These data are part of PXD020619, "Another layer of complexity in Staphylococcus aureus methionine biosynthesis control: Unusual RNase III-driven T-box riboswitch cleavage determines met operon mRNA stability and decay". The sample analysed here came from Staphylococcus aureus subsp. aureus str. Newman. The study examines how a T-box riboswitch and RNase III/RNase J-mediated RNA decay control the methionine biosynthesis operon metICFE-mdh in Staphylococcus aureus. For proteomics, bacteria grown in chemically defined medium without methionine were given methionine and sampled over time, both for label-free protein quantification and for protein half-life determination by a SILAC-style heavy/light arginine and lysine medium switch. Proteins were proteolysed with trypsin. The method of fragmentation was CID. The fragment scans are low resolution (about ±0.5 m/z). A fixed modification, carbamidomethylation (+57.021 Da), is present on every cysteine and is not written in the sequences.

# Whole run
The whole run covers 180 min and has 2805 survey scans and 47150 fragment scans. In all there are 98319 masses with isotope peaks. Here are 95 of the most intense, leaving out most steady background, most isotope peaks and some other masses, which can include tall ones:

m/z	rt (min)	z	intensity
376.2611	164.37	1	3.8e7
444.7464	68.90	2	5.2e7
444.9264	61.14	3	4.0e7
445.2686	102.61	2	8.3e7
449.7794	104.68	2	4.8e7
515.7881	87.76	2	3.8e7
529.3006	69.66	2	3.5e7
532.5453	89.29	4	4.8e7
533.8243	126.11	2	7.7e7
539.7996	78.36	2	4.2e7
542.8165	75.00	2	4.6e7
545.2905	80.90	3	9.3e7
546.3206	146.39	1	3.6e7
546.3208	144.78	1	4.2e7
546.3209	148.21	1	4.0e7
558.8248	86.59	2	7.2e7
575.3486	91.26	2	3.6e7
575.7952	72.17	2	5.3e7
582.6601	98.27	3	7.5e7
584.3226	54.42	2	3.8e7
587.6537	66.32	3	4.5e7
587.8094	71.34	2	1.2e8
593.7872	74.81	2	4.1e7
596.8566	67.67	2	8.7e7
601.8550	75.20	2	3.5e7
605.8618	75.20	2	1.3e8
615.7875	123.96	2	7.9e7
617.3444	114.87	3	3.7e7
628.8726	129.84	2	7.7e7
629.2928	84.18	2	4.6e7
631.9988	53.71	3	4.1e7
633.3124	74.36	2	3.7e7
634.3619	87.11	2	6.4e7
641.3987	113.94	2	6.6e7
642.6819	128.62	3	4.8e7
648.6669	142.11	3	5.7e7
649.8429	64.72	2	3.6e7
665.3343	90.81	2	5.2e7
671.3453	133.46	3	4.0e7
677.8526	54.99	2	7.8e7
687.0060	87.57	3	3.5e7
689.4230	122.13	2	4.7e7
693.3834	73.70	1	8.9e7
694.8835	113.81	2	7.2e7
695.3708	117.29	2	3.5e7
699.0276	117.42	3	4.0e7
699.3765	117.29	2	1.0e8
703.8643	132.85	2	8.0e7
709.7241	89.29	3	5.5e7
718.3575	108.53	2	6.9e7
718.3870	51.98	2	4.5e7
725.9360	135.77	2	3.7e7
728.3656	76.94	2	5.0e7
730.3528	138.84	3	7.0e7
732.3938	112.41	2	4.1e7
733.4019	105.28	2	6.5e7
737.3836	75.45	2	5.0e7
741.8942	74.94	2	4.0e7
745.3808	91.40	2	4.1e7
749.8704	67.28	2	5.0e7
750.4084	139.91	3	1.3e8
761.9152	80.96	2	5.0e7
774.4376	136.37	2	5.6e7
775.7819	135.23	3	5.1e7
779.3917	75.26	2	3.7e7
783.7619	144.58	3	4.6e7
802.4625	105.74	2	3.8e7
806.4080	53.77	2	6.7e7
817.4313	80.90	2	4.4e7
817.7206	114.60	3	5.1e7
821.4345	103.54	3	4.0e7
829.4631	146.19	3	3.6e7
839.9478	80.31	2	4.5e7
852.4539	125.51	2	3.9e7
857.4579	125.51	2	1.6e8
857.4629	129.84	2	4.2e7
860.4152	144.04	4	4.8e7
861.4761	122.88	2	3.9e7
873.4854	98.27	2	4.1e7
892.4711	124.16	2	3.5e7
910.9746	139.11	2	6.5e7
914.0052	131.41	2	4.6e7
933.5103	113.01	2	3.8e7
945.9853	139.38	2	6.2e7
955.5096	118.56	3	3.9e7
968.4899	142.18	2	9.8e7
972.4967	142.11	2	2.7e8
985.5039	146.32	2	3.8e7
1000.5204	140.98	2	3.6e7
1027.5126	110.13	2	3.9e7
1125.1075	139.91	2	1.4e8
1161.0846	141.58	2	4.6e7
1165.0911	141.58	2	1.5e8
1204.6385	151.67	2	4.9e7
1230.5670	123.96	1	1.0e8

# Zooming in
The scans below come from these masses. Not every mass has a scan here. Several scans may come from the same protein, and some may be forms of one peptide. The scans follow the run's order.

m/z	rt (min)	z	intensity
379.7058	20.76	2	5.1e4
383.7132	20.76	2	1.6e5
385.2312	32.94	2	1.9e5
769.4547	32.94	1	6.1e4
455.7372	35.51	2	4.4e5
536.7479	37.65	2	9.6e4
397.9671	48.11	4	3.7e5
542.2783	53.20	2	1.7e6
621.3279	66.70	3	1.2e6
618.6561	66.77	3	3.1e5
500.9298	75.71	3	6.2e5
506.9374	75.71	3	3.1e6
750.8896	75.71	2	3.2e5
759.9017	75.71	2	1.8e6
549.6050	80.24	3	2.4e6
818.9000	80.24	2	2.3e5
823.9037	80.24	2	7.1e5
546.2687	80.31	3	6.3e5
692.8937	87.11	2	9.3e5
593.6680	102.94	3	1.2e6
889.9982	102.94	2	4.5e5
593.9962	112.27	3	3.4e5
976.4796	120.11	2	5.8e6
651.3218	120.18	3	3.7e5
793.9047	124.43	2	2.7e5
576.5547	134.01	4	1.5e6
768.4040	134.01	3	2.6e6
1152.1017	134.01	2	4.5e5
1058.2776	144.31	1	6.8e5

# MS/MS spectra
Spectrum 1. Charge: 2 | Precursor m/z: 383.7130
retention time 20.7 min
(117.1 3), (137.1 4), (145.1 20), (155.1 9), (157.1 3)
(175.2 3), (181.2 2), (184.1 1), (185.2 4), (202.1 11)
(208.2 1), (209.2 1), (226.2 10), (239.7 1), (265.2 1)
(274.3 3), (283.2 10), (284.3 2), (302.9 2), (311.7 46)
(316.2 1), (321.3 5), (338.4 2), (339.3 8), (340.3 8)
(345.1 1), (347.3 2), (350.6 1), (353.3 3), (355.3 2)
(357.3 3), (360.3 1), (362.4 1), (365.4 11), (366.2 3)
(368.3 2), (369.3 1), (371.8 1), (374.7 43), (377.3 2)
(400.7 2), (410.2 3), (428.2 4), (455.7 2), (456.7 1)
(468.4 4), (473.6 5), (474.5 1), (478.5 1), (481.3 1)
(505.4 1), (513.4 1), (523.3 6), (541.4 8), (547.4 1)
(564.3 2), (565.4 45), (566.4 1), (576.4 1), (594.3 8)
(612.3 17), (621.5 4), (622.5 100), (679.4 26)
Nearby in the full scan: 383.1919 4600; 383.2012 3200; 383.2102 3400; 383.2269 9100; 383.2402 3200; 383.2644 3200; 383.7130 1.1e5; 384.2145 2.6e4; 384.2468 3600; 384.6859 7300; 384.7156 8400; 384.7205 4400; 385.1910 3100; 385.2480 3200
Top hit: SGGPELAK(+8.01) - very high, 99%
Matched peaks: 622.5 -> y6; 311.7 -> y6^2; 565.4 -> y5; 374.7 -> p-H2O^2; 679.4 -> y7; 145.1 -> b2; 612.3 -> b7; 202.1 -> b3; 226.2 -> y2; 283.2 -> y5^2; 155.1 -> y1; 340.3 -> y7^2; 594.3 -> b7-H2O; 541.4 -> b6; 339.3 -> y3; 523.3 -> b6-H2O; 321.3 -> y3-H2O; 137.1 -> y1-H2O; 428.2 -> b5; 468.4 -> y4; 117.1 -> a2; 410.2 -> b5-H2O; 566.4 -> y5 13C

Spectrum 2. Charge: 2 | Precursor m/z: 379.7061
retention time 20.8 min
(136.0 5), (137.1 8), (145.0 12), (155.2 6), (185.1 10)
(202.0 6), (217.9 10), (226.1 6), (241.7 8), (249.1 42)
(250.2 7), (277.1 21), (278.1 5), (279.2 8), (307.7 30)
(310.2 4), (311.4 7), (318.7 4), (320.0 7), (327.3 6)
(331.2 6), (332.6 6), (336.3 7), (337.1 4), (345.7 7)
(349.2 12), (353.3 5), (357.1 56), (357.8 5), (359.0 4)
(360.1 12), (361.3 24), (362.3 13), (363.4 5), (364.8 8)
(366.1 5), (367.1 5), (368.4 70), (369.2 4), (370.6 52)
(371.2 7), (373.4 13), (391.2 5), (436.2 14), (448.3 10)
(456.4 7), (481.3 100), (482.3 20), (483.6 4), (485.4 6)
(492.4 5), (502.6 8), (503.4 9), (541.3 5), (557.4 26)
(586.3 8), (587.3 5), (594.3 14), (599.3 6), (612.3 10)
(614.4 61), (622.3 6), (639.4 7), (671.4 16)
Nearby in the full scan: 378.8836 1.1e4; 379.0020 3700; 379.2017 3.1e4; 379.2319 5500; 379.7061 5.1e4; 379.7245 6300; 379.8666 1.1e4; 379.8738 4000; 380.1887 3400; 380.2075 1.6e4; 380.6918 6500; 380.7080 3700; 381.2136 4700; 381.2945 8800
Relative to scan 1, the neutral mass is about 8.01 Da lighter. Shared peaks include that scan's b2, b3, b6 and b7. Shifted by that mass, divided by the ion's charge: that scan's y3 to 331.2, y5 to 557.4, y5^2 to 279.2, y6 to 614.4, y6^2 to 307.7.
Top hit: SGGPELAK - high, 95%
Matched peaks: 614.4 -> y6; 370.6 -> p-H2O^2; 307.7 -> y6^2; 557.4 -> y5; 671.4 -> y7; 594.3 -> b7-H2O; 145.0 -> b2; 612.3 -> b7; 279.2 -> y5^2; 331.2 -> y3; 202.0 -> b3; 541.3 -> b6

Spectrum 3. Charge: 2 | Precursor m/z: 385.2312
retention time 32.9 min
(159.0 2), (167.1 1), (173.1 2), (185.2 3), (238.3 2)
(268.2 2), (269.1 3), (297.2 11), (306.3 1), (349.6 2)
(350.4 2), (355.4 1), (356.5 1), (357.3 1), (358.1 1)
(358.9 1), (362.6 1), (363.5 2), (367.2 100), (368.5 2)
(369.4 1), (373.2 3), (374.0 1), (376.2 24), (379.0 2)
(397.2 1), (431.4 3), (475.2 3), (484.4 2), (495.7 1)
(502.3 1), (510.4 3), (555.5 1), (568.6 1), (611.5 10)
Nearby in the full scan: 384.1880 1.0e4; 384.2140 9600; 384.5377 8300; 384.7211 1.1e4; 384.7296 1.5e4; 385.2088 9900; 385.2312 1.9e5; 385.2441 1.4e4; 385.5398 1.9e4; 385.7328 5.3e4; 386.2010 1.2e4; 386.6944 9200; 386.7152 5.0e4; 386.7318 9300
Top hit: ASTLEIK(+8.01) - very high, 99%
Matched peaks: 376.2 -> p-H2O^2; 297.2 -> y5-H2O^2; 611.5 -> y5; 373.2 -> b4; 510.4 -> y4

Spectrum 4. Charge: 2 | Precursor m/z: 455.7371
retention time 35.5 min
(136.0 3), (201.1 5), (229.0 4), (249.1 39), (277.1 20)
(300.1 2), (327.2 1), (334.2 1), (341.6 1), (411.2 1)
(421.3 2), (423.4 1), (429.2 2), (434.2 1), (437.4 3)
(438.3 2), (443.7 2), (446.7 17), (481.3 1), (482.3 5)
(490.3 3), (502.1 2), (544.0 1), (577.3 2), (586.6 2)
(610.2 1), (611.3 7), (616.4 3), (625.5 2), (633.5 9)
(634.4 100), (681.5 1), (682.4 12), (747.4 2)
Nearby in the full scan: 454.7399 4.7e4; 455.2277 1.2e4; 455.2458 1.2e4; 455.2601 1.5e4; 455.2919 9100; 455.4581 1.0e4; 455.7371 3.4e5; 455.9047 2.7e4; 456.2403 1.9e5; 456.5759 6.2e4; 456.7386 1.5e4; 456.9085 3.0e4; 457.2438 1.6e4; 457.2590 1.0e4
Top hit: YIGSYAAR(+10.01) - very high, 99%
Matched peaks: 634.4 -> y6; 249.1 -> a2; 277.1 -> b2; 446.7 -> p-H2O^2; 490.3 -> y4; 616.4 -> y6-H2O; 577.3 -> y5; 327.2 -> y3

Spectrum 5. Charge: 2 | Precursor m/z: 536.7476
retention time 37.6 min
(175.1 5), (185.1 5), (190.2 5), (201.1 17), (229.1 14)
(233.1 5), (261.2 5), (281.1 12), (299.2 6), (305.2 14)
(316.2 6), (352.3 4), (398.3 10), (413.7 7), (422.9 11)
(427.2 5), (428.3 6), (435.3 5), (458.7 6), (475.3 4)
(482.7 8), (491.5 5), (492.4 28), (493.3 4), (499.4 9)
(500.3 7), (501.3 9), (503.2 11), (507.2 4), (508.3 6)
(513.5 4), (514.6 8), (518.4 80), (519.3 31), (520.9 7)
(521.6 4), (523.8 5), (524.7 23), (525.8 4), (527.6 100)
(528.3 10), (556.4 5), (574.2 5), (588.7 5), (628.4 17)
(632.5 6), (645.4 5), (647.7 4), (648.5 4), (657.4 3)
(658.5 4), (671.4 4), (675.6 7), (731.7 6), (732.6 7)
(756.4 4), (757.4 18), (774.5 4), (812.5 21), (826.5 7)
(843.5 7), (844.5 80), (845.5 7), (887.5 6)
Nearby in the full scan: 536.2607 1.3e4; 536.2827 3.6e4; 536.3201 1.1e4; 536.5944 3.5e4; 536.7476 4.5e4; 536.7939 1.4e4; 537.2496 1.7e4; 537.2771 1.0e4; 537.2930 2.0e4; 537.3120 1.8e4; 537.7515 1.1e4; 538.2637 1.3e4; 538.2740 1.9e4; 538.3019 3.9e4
Top hit: DLSEEAESGK(+8.01) - very high, 99%
Matched peaks: 527.6 -> p-H2O^2; 844.5 -> y8; 757.4 -> y7; 628.4 -> y6; 201.1 -> a2; 229.1 -> b2; 422.9 -> y8^2; 499.4 -> y5; 843.5 -> b8-H2O; 845.5 -> y8 13C; 826.5 -> y8-H2O; 316.2 -> b3; 428.3 -> y4; 645.4 -> b6; 427.2 -> b4-H2O; 556.4 -> b5-H2O; 774.5 -> b7; 756.4 -> b7-H2O

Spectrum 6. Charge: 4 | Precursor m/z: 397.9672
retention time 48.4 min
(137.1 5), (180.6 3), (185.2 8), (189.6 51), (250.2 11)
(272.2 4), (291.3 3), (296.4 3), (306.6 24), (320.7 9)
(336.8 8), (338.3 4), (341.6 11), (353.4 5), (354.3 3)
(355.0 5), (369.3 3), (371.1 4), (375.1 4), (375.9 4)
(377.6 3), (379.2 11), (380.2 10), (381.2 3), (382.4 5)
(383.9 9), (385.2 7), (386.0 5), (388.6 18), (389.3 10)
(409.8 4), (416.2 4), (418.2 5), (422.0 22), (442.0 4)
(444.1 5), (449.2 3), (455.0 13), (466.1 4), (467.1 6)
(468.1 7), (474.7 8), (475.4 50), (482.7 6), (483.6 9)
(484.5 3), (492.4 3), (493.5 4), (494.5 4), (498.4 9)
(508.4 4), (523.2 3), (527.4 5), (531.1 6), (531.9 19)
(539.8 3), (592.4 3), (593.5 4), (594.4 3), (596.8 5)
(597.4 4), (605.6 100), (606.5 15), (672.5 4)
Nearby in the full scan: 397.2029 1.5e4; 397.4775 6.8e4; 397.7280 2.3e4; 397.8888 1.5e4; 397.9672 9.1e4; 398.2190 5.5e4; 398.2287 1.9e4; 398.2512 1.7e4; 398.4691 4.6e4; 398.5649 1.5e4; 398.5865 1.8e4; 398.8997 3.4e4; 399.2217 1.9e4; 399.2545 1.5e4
Top hit: GK(+8.01)EGFINYPHSPVK(+8.01) - moderate, 70%
Matched peaks: 605.6 -> y10^2; 475.4 -> y8^2; 531.9 -> y9^2; 320.7 -> b6^2; 527.4 -> b5

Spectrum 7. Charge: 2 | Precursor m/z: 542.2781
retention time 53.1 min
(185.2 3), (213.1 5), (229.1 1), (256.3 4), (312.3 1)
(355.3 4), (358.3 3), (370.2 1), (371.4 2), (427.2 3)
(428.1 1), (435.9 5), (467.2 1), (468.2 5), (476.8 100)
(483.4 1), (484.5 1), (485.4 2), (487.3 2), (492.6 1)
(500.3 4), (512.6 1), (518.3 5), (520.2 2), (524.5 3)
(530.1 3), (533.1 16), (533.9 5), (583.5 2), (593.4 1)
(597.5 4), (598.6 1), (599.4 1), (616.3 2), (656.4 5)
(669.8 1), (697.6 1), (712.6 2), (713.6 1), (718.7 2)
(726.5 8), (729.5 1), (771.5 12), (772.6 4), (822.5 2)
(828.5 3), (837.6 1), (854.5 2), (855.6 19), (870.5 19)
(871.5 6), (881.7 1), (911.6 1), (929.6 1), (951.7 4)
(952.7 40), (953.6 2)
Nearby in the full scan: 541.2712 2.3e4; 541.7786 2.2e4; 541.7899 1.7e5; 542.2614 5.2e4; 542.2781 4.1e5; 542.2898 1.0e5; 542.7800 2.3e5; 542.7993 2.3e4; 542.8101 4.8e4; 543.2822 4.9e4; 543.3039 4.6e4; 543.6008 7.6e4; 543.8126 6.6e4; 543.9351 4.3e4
Top hit: MPEEELVTK(+8.01) - very high, 99%
Matched peaks: 476.8 -> y8^2; 952.7 -> y8; 855.6 -> y7; 533.1 -> p-H2O^2; 726.5 -> y6; 597.5 -> y5; 256.3 -> y2; 355.3 -> y3; 828.5 -> b7; 358.3 -> b3; 953.6 -> y8 13C; 598.6 -> y5 13C

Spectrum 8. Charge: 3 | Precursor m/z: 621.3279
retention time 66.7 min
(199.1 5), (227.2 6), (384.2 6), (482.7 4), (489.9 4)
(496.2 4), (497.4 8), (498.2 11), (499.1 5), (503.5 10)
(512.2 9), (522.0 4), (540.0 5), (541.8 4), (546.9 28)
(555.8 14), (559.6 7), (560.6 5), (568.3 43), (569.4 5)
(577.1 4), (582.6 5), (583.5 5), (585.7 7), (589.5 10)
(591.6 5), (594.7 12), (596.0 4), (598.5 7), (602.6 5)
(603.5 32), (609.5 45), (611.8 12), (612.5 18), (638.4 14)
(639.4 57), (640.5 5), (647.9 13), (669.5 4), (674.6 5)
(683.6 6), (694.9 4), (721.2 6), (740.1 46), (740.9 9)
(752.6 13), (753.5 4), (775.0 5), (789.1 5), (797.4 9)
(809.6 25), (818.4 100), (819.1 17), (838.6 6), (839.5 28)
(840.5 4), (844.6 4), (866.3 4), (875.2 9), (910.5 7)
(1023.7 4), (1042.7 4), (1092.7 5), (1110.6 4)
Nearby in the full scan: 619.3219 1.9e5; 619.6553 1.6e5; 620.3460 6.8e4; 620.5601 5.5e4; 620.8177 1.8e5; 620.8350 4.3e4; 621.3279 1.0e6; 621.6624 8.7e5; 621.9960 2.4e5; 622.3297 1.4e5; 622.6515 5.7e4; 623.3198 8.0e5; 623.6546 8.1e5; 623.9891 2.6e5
Top hit: IISCHIGNGASIAAIDGGK(+8.01) - very high, 99%
Matched peaks: 818.4 -> y17^2; 639.4 -> y7; 740.1 -> b15^2; 568.3 -> y6; 603.5 -> b12-H2O^2; 546.9 -> b11-H2O^2; 839.5 -> y9; 809.6 -> y17-H2O^2; 612.5 -> b12^2; 555.8 -> b11^2; 647.9 -> b13^2; 752.6 -> y8; 503.5 -> b10-H2O^2; 512.2 -> b10^2; 797.4 -> b16^2; 875.2 -> y18^2; 497.4 -> y5; 910.5 -> y10; 384.2 -> y4; 227.2 -> b2; 683.6 -> b14^2; 640.5 -> y7 13C; 569.4 -> y6 13C; 775.0 -> y16^2; 1023.7 -> b10; 1110.6 -> b11; 840.5 -> y9 13C; 694.9 -> y15^2; 753.5 -> y8 13C

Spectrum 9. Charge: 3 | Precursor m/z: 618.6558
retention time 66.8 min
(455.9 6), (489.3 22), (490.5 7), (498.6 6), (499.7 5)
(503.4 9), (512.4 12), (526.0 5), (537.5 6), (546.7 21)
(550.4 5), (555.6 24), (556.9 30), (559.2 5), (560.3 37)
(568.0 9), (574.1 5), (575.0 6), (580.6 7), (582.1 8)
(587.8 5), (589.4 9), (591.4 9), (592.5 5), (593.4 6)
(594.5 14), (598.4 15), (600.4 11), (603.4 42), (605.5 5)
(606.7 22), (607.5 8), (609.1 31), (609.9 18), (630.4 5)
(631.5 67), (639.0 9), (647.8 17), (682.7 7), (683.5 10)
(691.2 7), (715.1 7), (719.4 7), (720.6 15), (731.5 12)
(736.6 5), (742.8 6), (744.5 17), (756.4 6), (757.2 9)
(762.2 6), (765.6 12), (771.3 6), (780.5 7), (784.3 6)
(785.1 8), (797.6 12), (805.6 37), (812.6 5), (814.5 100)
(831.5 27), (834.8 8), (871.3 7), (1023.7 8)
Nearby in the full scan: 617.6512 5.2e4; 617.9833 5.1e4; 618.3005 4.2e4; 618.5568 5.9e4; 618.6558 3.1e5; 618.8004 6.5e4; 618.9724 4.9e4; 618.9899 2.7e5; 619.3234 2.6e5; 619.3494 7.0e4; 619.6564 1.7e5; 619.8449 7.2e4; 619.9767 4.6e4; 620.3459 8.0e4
Against scan 8, this peptide measures about 8.02 Da lighter. Recurring here: that scan's b10, b10^2, b13^2, b14^2 and b16^2. Shifted by that mass: scan 8's y5 to 489.3, y6 to 560.3, y7 to 631.5, y8 to 744.5, y9 to 831.5.
Top hit: IISCHIGNGASIAAIDGGK - very high, 99%
Matched peaks: 814.5 -> y17^2; 631.5 -> y7; 603.4 -> b12-H2O^2; 560.3 -> y6; 805.6 -> y17-H2O^2; 556.9 -> y13-H2O^2; 831.5 -> y9; 489.3 -> y5; 647.8 -> b13^2; 744.5 -> y8; 797.6 -> b16^2; 512.4 -> b10^2; 683.5 -> b14^2; 639.0 -> b13-H2O^2; 503.4 -> b10-H2O^2; 1023.7 -> b10; 490.5 -> y5 13C; 593.4 -> b5-H2O

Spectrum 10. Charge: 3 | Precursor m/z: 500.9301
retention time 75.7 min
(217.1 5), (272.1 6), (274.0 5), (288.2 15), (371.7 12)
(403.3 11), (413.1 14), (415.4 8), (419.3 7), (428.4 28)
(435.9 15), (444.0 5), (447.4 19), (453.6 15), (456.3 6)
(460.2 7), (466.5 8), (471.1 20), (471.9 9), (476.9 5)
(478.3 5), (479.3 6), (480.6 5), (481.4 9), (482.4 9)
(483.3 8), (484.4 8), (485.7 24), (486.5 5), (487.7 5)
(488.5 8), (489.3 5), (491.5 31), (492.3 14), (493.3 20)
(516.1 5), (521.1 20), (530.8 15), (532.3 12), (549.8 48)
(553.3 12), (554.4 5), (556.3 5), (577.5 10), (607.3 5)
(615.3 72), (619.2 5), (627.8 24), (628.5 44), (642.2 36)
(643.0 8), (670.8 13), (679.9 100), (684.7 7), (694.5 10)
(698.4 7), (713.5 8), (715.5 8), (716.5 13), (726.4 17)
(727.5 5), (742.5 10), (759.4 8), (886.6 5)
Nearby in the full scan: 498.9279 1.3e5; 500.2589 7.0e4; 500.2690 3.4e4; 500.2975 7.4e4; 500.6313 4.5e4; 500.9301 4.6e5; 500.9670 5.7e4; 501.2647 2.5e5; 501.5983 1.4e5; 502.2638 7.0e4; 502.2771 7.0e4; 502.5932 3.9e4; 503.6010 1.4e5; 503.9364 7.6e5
Top hit: AAEMLDKPIEDLR - very high, 99%
Matched peaks: 679.9 -> y11^2; 615.3 -> y10^2; 549.8 -> y9^2 or b10^2; 485.7 -> b9^2; 493.3 -> y8^2; 435.9 -> y7^2; 288.2 -> y2; 532.3 -> y4; 403.3 -> y3; 742.5 -> y6; 759.4 -> b7; 715.5 -> y12^2; 272.1 -> b3; 607.3 -> b11^2; 516.1 -> b5

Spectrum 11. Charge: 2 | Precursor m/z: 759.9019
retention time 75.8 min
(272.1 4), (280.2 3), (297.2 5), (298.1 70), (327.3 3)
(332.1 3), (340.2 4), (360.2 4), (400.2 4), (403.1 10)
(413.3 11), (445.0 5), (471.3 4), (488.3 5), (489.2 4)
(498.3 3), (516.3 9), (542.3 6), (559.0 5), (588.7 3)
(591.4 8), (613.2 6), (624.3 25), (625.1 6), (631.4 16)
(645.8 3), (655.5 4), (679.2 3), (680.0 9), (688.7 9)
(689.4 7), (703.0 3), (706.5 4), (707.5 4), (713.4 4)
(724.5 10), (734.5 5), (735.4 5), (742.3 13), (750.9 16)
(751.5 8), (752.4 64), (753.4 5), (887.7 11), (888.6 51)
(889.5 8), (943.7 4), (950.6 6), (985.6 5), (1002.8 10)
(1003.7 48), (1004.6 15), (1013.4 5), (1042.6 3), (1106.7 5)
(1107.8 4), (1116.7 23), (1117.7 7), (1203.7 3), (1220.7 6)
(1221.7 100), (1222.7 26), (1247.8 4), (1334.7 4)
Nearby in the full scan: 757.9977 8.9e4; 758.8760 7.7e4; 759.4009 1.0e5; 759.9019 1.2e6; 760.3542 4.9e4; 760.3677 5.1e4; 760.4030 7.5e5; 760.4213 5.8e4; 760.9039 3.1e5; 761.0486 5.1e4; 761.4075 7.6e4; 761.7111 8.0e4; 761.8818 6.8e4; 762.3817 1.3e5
Against scan 10, this peptide measures about 18.02 Da heavier. Shared peaks include that scan's b3 and b5. Moved by the same mass, divided by the ion's charge: scan 10's y7^2 to 445.0, y10^2 to 624.3, y11^2 to 688.7, y12^2 to 724.5.
Top hit: AAEMLDK(+8.01)PIEDLR(+10.01) - very high, 99%
Matched peaks: 1221.7 -> b11; 298.1 -> y2; 752.4 -> y6; 888.6 -> y7; 1003.7 -> y8; 1222.7 -> b11 13C; 624.3 -> y10^2; 1116.7 -> y9; 750.9 -> p-H2O^2; 631.4 -> b6; 1004.6 -> y8 13C; 413.3 -> y3; 403.1 -> b4; 724.5 -> y12^2; 688.7 -> y11^2; 680.0 -> y11-H2O^2; 516.3 -> b5; 889.5 -> y7 13C; 1117.7 -> y9 13C; 542.3 -> y4; 734.5 -> y6-H2O; 488.3 -> a5; 1106.7 -> b10; 753.4 -> y6 13C; 985.6 -> y8-H2O; 445.0 -> y7^2; 559.0 -> y9^2; 1334.7 -> b12; 1247.8 -> y10; 272.1 -> b3; 655.5 -> y5; 498.3 -> b5-H2O; 280.2 -> y2-H2O; 1203.7 -> b11-H2O

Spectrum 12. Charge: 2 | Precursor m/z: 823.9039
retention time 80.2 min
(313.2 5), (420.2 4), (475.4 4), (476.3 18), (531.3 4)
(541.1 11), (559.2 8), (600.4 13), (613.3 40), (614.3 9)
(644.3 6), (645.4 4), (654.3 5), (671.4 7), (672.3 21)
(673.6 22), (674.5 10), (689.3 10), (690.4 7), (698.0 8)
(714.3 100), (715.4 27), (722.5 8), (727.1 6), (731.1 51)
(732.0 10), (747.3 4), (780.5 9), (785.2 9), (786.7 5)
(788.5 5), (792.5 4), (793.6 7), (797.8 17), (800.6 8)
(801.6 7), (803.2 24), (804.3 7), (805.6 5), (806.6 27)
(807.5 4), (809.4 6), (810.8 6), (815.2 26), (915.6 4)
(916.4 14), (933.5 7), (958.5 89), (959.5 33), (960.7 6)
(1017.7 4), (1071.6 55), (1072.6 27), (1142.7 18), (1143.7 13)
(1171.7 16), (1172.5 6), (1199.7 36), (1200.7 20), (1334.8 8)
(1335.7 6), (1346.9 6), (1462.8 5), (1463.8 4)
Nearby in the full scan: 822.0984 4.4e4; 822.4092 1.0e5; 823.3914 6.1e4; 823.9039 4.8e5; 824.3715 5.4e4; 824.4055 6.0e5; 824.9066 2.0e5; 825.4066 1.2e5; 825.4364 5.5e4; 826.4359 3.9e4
Top hit: GENFGALMITHYQR(+10.01) - very high, 99%
Matched peaks: 714.3 -> y5; 958.5 -> y7; 1071.6 -> y8; 731.1 -> y12^2; 613.3 -> y4; 1199.7 -> y10; 959.5 -> y7 13C; 1072.6 -> y8 13C; 715.4 -> y5 13C; 815.2 -> p-H2O^2; 672.3 -> b7-NH3; 1200.7 -> y10 13C; 1142.7 -> y9; 476.3 -> y3; 1171.7 -> b11; 916.4 -> b9-NH3; 1143.7 -> y9 13C; 600.4 -> y10^2; 689.3 -> b7; 614.3 -> y4 13C; 559.2 -> b6-NH3; 1334.8 -> b12; 933.5 -> b9; 671.4 -> b7-H2O; 809.4 -> y6-H2O; 1335.7 -> b12 13C; 1462.8 -> b13; 313.2 -> y2; 1463.8 -> b13 13C; 420.2 -> a4; 915.6 -> b9-H2O

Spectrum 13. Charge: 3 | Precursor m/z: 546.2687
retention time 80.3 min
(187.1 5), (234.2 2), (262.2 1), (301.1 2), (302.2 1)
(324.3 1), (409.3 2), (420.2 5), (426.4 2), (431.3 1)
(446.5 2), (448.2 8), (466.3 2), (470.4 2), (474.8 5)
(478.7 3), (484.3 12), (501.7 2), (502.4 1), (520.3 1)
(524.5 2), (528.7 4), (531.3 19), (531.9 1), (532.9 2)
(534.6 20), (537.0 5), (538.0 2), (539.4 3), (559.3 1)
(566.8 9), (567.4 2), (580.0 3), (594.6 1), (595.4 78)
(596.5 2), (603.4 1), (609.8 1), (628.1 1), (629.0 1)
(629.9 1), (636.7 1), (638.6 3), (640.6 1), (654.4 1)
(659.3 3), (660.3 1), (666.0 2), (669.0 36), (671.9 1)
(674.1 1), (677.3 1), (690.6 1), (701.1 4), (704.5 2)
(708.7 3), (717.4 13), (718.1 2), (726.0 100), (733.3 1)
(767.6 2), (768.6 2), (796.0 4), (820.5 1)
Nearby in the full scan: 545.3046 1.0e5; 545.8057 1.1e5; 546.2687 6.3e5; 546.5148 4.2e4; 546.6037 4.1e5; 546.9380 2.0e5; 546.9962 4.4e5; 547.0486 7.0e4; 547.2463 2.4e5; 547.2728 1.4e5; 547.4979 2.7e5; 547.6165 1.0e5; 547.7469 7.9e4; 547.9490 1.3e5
Against scan 12, this peptide measures about 10.01 Da lighter. Moved by the same mass, divided by the ion's charge: scan 12's y5 to 704.5, y10^2 to 595.4, y12^2 to 726.0.
Top hit: GENFGALMITHYQR - very high, 99%
Matched peaks: 726.0 -> y12^2; 595.4 -> y10^2; 669.0 -> y11^2; 531.3 -> y8^2; 484.3 -> y12^3; 566.8 -> y9^2; 474.8 -> y7^2; 187.1 -> b2; 420.2 -> a4; 704.5 -> y5; 301.1 -> b3

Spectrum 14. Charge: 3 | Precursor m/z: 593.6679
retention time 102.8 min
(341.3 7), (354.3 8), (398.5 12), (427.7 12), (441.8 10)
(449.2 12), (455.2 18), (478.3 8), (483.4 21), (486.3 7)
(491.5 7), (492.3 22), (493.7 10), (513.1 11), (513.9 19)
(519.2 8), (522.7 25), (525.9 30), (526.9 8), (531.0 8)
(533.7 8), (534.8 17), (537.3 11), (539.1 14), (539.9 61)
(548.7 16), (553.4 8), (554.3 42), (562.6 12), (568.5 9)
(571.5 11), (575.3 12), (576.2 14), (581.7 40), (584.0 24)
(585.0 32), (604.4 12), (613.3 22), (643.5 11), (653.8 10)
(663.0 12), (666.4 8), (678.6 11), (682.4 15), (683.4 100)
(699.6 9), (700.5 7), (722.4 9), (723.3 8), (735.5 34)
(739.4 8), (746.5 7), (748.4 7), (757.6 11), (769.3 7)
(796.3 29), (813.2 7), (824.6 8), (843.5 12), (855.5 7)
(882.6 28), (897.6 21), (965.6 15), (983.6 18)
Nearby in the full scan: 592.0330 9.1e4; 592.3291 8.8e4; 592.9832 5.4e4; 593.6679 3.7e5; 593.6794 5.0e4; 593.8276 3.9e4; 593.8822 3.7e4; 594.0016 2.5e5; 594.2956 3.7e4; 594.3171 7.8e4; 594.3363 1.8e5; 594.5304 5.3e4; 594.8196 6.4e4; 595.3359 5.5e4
Top hit: IGLK(+8.01)DSIFTIEVNGEK(+8.01) - very high, 99%
Matched peaks: 683.4 -> y6; 539.9 -> b10-H2O^2; 554.3 -> y5; 735.5 -> b7; 882.6 -> b8; 492.3 -> b9^2; 613.3 -> b11^2; 897.6 -> y8; 983.6 -> b9; 455.2 -> y4; 965.6 -> b9-H2O; 604.4 -> b6-H2O or b11-H2O^2; 449.2 -> y8^2; 663.0 -> b12^2; 537.3 -> y5-NH3 or y14^3; 441.8 -> b8^2; 739.4 -> b14-H2O^2 or y13-H2O^2; 666.4 -> y6-NH3; 824.6 -> y15-H2O^2; 813.2 -> b15^2; 341.3 -> y3

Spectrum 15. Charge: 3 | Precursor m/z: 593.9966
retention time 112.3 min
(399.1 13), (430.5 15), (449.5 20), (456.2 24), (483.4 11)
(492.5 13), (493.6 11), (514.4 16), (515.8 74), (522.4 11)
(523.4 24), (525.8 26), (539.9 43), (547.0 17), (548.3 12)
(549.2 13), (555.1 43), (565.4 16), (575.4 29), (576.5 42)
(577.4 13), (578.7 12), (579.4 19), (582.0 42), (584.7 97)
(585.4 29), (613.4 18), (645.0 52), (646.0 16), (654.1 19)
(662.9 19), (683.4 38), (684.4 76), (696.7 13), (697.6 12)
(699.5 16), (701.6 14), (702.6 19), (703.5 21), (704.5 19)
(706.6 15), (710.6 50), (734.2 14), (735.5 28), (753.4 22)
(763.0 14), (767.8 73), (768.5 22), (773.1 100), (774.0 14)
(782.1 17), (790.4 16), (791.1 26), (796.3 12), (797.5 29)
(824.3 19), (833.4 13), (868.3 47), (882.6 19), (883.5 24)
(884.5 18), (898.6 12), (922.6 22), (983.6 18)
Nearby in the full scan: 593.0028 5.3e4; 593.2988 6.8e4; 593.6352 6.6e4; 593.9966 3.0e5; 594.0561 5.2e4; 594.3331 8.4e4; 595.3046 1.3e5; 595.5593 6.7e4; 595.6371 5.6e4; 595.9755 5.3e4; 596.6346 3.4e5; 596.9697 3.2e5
Top hit: IGLK(+8.01)DSIFTIEVDGEK(+8.01) - moderate, 75%
Matched peaks: 684.4 -> y6; 539.9 -> b10-H2O^2; 555.1 -> y5; 797.5 -> y7; 735.5 -> b7; 523.4 -> y9^2; 456.2 -> y4; 662.9 -> b12^2; 882.6 -> b8; 613.4 -> b11^2; 983.6 -> b9; 492.5 -> b9^2; 898.6 -> y8

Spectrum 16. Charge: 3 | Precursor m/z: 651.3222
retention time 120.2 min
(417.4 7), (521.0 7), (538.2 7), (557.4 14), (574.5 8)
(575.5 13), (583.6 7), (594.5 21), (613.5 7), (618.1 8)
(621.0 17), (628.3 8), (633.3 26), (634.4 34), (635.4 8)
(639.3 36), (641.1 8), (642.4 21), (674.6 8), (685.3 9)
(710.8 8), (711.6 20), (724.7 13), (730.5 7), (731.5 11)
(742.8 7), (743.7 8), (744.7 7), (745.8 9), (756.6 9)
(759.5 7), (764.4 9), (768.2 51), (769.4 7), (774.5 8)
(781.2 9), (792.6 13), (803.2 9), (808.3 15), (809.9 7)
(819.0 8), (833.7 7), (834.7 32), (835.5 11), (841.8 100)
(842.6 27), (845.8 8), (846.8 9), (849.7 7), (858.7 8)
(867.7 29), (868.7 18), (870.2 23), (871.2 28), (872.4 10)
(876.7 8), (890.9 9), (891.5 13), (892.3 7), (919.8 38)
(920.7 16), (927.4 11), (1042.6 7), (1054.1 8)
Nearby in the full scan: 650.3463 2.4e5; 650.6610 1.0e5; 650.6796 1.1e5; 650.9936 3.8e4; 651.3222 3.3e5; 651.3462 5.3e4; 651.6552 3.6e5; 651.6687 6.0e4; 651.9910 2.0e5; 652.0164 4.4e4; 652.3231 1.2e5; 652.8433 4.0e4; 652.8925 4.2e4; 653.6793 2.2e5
Top hit: SIDTSMGFTPLAGVTMGTR(+10.01) - low, 50%
Matched peaks: 768.2 -> y15^2; 557.4 -> y11^2; 724.7 -> y14^2; 575.5 -> y5; 731.5 -> y7; 876.7 -> y17^2; 819.0 -> y16^2

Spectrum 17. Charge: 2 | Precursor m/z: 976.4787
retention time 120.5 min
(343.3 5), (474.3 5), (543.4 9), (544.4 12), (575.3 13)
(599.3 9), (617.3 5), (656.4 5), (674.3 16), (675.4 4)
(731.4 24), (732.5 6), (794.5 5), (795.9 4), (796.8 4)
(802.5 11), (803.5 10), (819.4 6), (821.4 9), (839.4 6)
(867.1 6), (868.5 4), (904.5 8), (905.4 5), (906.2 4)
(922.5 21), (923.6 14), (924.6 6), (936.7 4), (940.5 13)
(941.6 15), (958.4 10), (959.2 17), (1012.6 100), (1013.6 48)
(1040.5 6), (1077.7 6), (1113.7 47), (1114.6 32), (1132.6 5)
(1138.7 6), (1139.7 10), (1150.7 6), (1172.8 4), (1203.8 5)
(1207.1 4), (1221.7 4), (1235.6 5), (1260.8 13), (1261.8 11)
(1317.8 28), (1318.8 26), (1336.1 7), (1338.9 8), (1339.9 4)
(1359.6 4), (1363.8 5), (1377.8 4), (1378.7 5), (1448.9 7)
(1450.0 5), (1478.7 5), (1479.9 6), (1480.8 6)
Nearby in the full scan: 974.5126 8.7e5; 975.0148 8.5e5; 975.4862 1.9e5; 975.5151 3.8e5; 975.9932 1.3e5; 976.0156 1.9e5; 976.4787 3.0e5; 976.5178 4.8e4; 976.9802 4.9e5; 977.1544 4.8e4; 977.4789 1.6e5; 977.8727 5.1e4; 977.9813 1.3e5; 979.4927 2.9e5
Top hit: SIDTSMGFTPLAGVTMGTR(+10.01) - very high, 99%
Matched peaks: 1012.6 -> y10; 1013.6 -> y10 13C; 1113.7 -> y11; 1114.6 -> y11 13C; 1317.8 -> y13; 1318.8 -> y13 13C; 731.4 -> y7; 922.5 -> b9-H2O; 674.3 -> b7-H2O or y6; 923.6 -> b9-H2O 13C; 575.3 -> y5; 940.5 -> b9; 1260.8 -> y12; 1261.8 -> y12 13C; 802.5 -> y8; 821.4 -> b8-H2O; 1448.9 -> y14; 732.5 -> y7 13C; 839.4 -> b8; 1150.7 -> b11; 1450.0 -> y14 13C; 617.3 -> b6-H2O; 474.3 -> y4; 1132.6 -> b11-H2O; 1478.7 -> b15; 656.4 -> y6-H2O; 343.3 -> y3; 1221.7 -> b12; 1377.8 -> b14

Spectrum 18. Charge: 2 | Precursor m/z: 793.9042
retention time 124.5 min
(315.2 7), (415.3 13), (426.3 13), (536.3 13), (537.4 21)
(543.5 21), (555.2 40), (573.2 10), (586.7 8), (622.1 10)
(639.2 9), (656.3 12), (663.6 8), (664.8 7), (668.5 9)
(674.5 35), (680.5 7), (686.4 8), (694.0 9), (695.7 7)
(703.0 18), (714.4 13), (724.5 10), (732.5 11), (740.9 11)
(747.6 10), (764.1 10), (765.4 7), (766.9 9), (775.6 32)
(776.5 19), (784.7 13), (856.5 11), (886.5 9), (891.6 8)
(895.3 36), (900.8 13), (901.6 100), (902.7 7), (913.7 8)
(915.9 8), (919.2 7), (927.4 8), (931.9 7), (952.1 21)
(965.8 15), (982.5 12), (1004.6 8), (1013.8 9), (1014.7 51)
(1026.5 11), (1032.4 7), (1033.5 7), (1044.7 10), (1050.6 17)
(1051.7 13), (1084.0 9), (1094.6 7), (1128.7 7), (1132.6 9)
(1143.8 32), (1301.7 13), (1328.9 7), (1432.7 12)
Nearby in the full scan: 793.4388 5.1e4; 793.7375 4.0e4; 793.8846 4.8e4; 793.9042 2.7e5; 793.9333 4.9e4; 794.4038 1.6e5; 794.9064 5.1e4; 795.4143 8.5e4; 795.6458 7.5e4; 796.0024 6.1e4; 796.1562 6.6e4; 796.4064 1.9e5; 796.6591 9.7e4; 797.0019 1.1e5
Top hit: EEGQEINLMQFIK(+8.01) - very high, 99%
Matched peaks: 901.6 -> y7; 1014.7 -> y8; 555.2 -> b5-H2O; 674.5 -> y5; 1143.8 -> y9; 543.5 -> y4; 1301.7 -> b11-H2O; 415.3 -> y3; 426.3 -> b4-H2O; 1432.7 -> b12; 1026.5 -> b9-H2O; 1044.7 -> b9; 573.2 -> b5; 686.4 -> b6; 1328.9 -> y11; 902.7 -> y7 13C

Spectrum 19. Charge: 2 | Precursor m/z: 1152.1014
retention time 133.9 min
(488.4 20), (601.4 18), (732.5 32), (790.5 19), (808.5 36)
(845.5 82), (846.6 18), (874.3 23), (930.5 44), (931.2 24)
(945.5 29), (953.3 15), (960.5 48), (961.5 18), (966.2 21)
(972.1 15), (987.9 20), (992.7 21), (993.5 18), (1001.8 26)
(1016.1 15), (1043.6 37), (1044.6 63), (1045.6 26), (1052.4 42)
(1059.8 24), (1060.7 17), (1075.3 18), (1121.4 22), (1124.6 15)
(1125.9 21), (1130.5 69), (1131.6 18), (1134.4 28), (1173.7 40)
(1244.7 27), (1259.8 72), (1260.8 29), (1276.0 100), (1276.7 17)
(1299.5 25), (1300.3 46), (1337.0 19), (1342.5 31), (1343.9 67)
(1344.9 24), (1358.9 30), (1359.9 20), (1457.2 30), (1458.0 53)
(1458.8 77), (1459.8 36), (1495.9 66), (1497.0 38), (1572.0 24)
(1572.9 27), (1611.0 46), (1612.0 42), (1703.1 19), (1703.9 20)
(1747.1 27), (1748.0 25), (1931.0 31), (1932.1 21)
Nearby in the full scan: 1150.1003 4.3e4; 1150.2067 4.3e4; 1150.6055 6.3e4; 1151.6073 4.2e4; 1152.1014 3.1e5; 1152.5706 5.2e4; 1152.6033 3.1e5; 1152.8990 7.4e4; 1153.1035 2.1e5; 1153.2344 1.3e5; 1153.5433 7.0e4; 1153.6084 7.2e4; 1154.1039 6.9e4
Top hit: TVQDIK(+8.01)DHVEAVDIMLDAFK(+8.01) - very high, 99%
Matched peaks: 845.5 -> y7; 1458.8 -> b13; 1259.8 -> y11; 1130.5 -> y10; 1343.9 -> b12; 1495.9 -> y13; 1044.6 -> b9; 960.5 -> y8; 1611.0 -> y14; 930.5 -> y16^2; 1612.0 -> y14 13C; 1052.4 -> y18^2; 1173.7 -> b10; 1497.0 -> y13 13C; 808.5 -> b7; 1459.8 -> b13 13C; 732.5 -> y6; 1931.0 -> b17; 1358.9 -> y12; 1260.8 -> y11 13C; 945.5 -> b8; 1747.1 -> y15; 1244.7 -> b11; 1572.9 -> b14 13C; 1045.6 -> b9 13C; 1001.8 -> b18^2; 1748.0 -> y15 13C; 1059.8 -> y9; 1344.9 -> b12 13C; 1572.0 -> b14; 874.3 -> y15^2; 1932.1 -> b17 13C; 966.2 -> b17^2; 1703.9 -> b15 13C; 1359.9 -> y12 13C; 488.4 -> y4; 1703.1 -> b15; 790.5 -> b7-H2O; 1075.3 -> b19^2; 601.4 -> y5; 961.5 -> y8 13C; 846.6 -> y7 13C; 1131.6 -> y10 13C; 1060.7 -> y9 13C

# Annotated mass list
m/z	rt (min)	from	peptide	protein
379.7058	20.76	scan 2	SGGPELAK	sufC
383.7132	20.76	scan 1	SGGPELAK(+8.01)	sufC
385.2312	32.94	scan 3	ASTLEIK(+8.01)	sufC
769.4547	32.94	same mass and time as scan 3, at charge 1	ASTLEIK(+8.01)	sufC
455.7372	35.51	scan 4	YIGSYAAR(+10.01)	ackA
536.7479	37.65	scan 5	DLSEEAESGK(+8.01)	ackA
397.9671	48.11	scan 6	GK(+8.01)EGFINYPHSPVK(+8.01) (uncertain)	ackA, if the peptide is right
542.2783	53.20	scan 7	MPEEELVTK(+8.01)	ackA
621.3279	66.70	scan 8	IISCHIGNGASIAAIDGGK(+8.01)	ackA
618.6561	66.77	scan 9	IISCHIGNGASIAAIDGGK	ackA
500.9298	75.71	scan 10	AAEMLDKPIEDLR	ackA
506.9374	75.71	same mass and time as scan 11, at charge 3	AAEMLDK(+8.01)PIEDLR(+10.01)	ackA
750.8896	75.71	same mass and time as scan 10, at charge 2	AAEMLDKPIEDLR	ackA
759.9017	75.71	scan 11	AAEMLDK(+8.01)PIEDLR(+10.01)	ackA
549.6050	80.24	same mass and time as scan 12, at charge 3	GENFGALMITHYQR(+10.01)	sufC
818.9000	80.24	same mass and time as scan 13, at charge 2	GENFGALMITHYQR	sufC
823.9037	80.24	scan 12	GENFGALMITHYQR(+10.01)	sufC
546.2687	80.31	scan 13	GENFGALMITHYQR	sufC
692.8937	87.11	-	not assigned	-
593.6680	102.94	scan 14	IGLK(+8.01)DSIFTIEVNGEK(+8.01)	ackA
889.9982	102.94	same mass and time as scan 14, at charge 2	IGLK(+8.01)DSIFTIEVNGEK(+8.01)	ackA
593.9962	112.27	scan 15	IGLK(+8.01)DSIFTIEVDGEK(+8.01) (uncertain)	ackA (or a close relative), if the peptide is right
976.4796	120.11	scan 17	SIDTSMGFTPLAGVTMGTR(+10.01)	ackA
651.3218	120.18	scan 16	SIDTSMGFTPLAGVTMGTR(+10.01) (uncertain)	ackA, if the peptide is right
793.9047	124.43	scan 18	EEGQEINLMQFIK(+8.01)	sufC
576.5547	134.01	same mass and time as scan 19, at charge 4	TVQDIK(+8.01)DHVEAVDIMLDAFK(+8.01)	ackA
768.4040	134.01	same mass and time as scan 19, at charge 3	TVQDIK(+8.01)DHVEAVDIMLDAFK(+8.01)	ackA
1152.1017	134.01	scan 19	TVQDIK(+8.01)DHVEAVDIMLDAFK(+8.01)	ackA
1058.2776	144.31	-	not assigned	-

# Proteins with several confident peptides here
- Scans 1, 2, 3, 12, 13 and 18: 4 peptides of FeS assembly ATPase SufC (sufC, A0A0H3K7Q2). These scans cover residues 2-8, 111-123, 194-207 and 228-235 of its 253 residues.
- Scans 4, 5, 7, 8, 9, 10, 11, 14, 17 and 19: 8 peptides of Acetate kinase (ackA, A6QHP5). These scans cover residues 22-30, 36-51, 54-73, 190-240, 285-294 and 311-318 of its 400 residues. Scans 6, 15 and 16 may belong here too.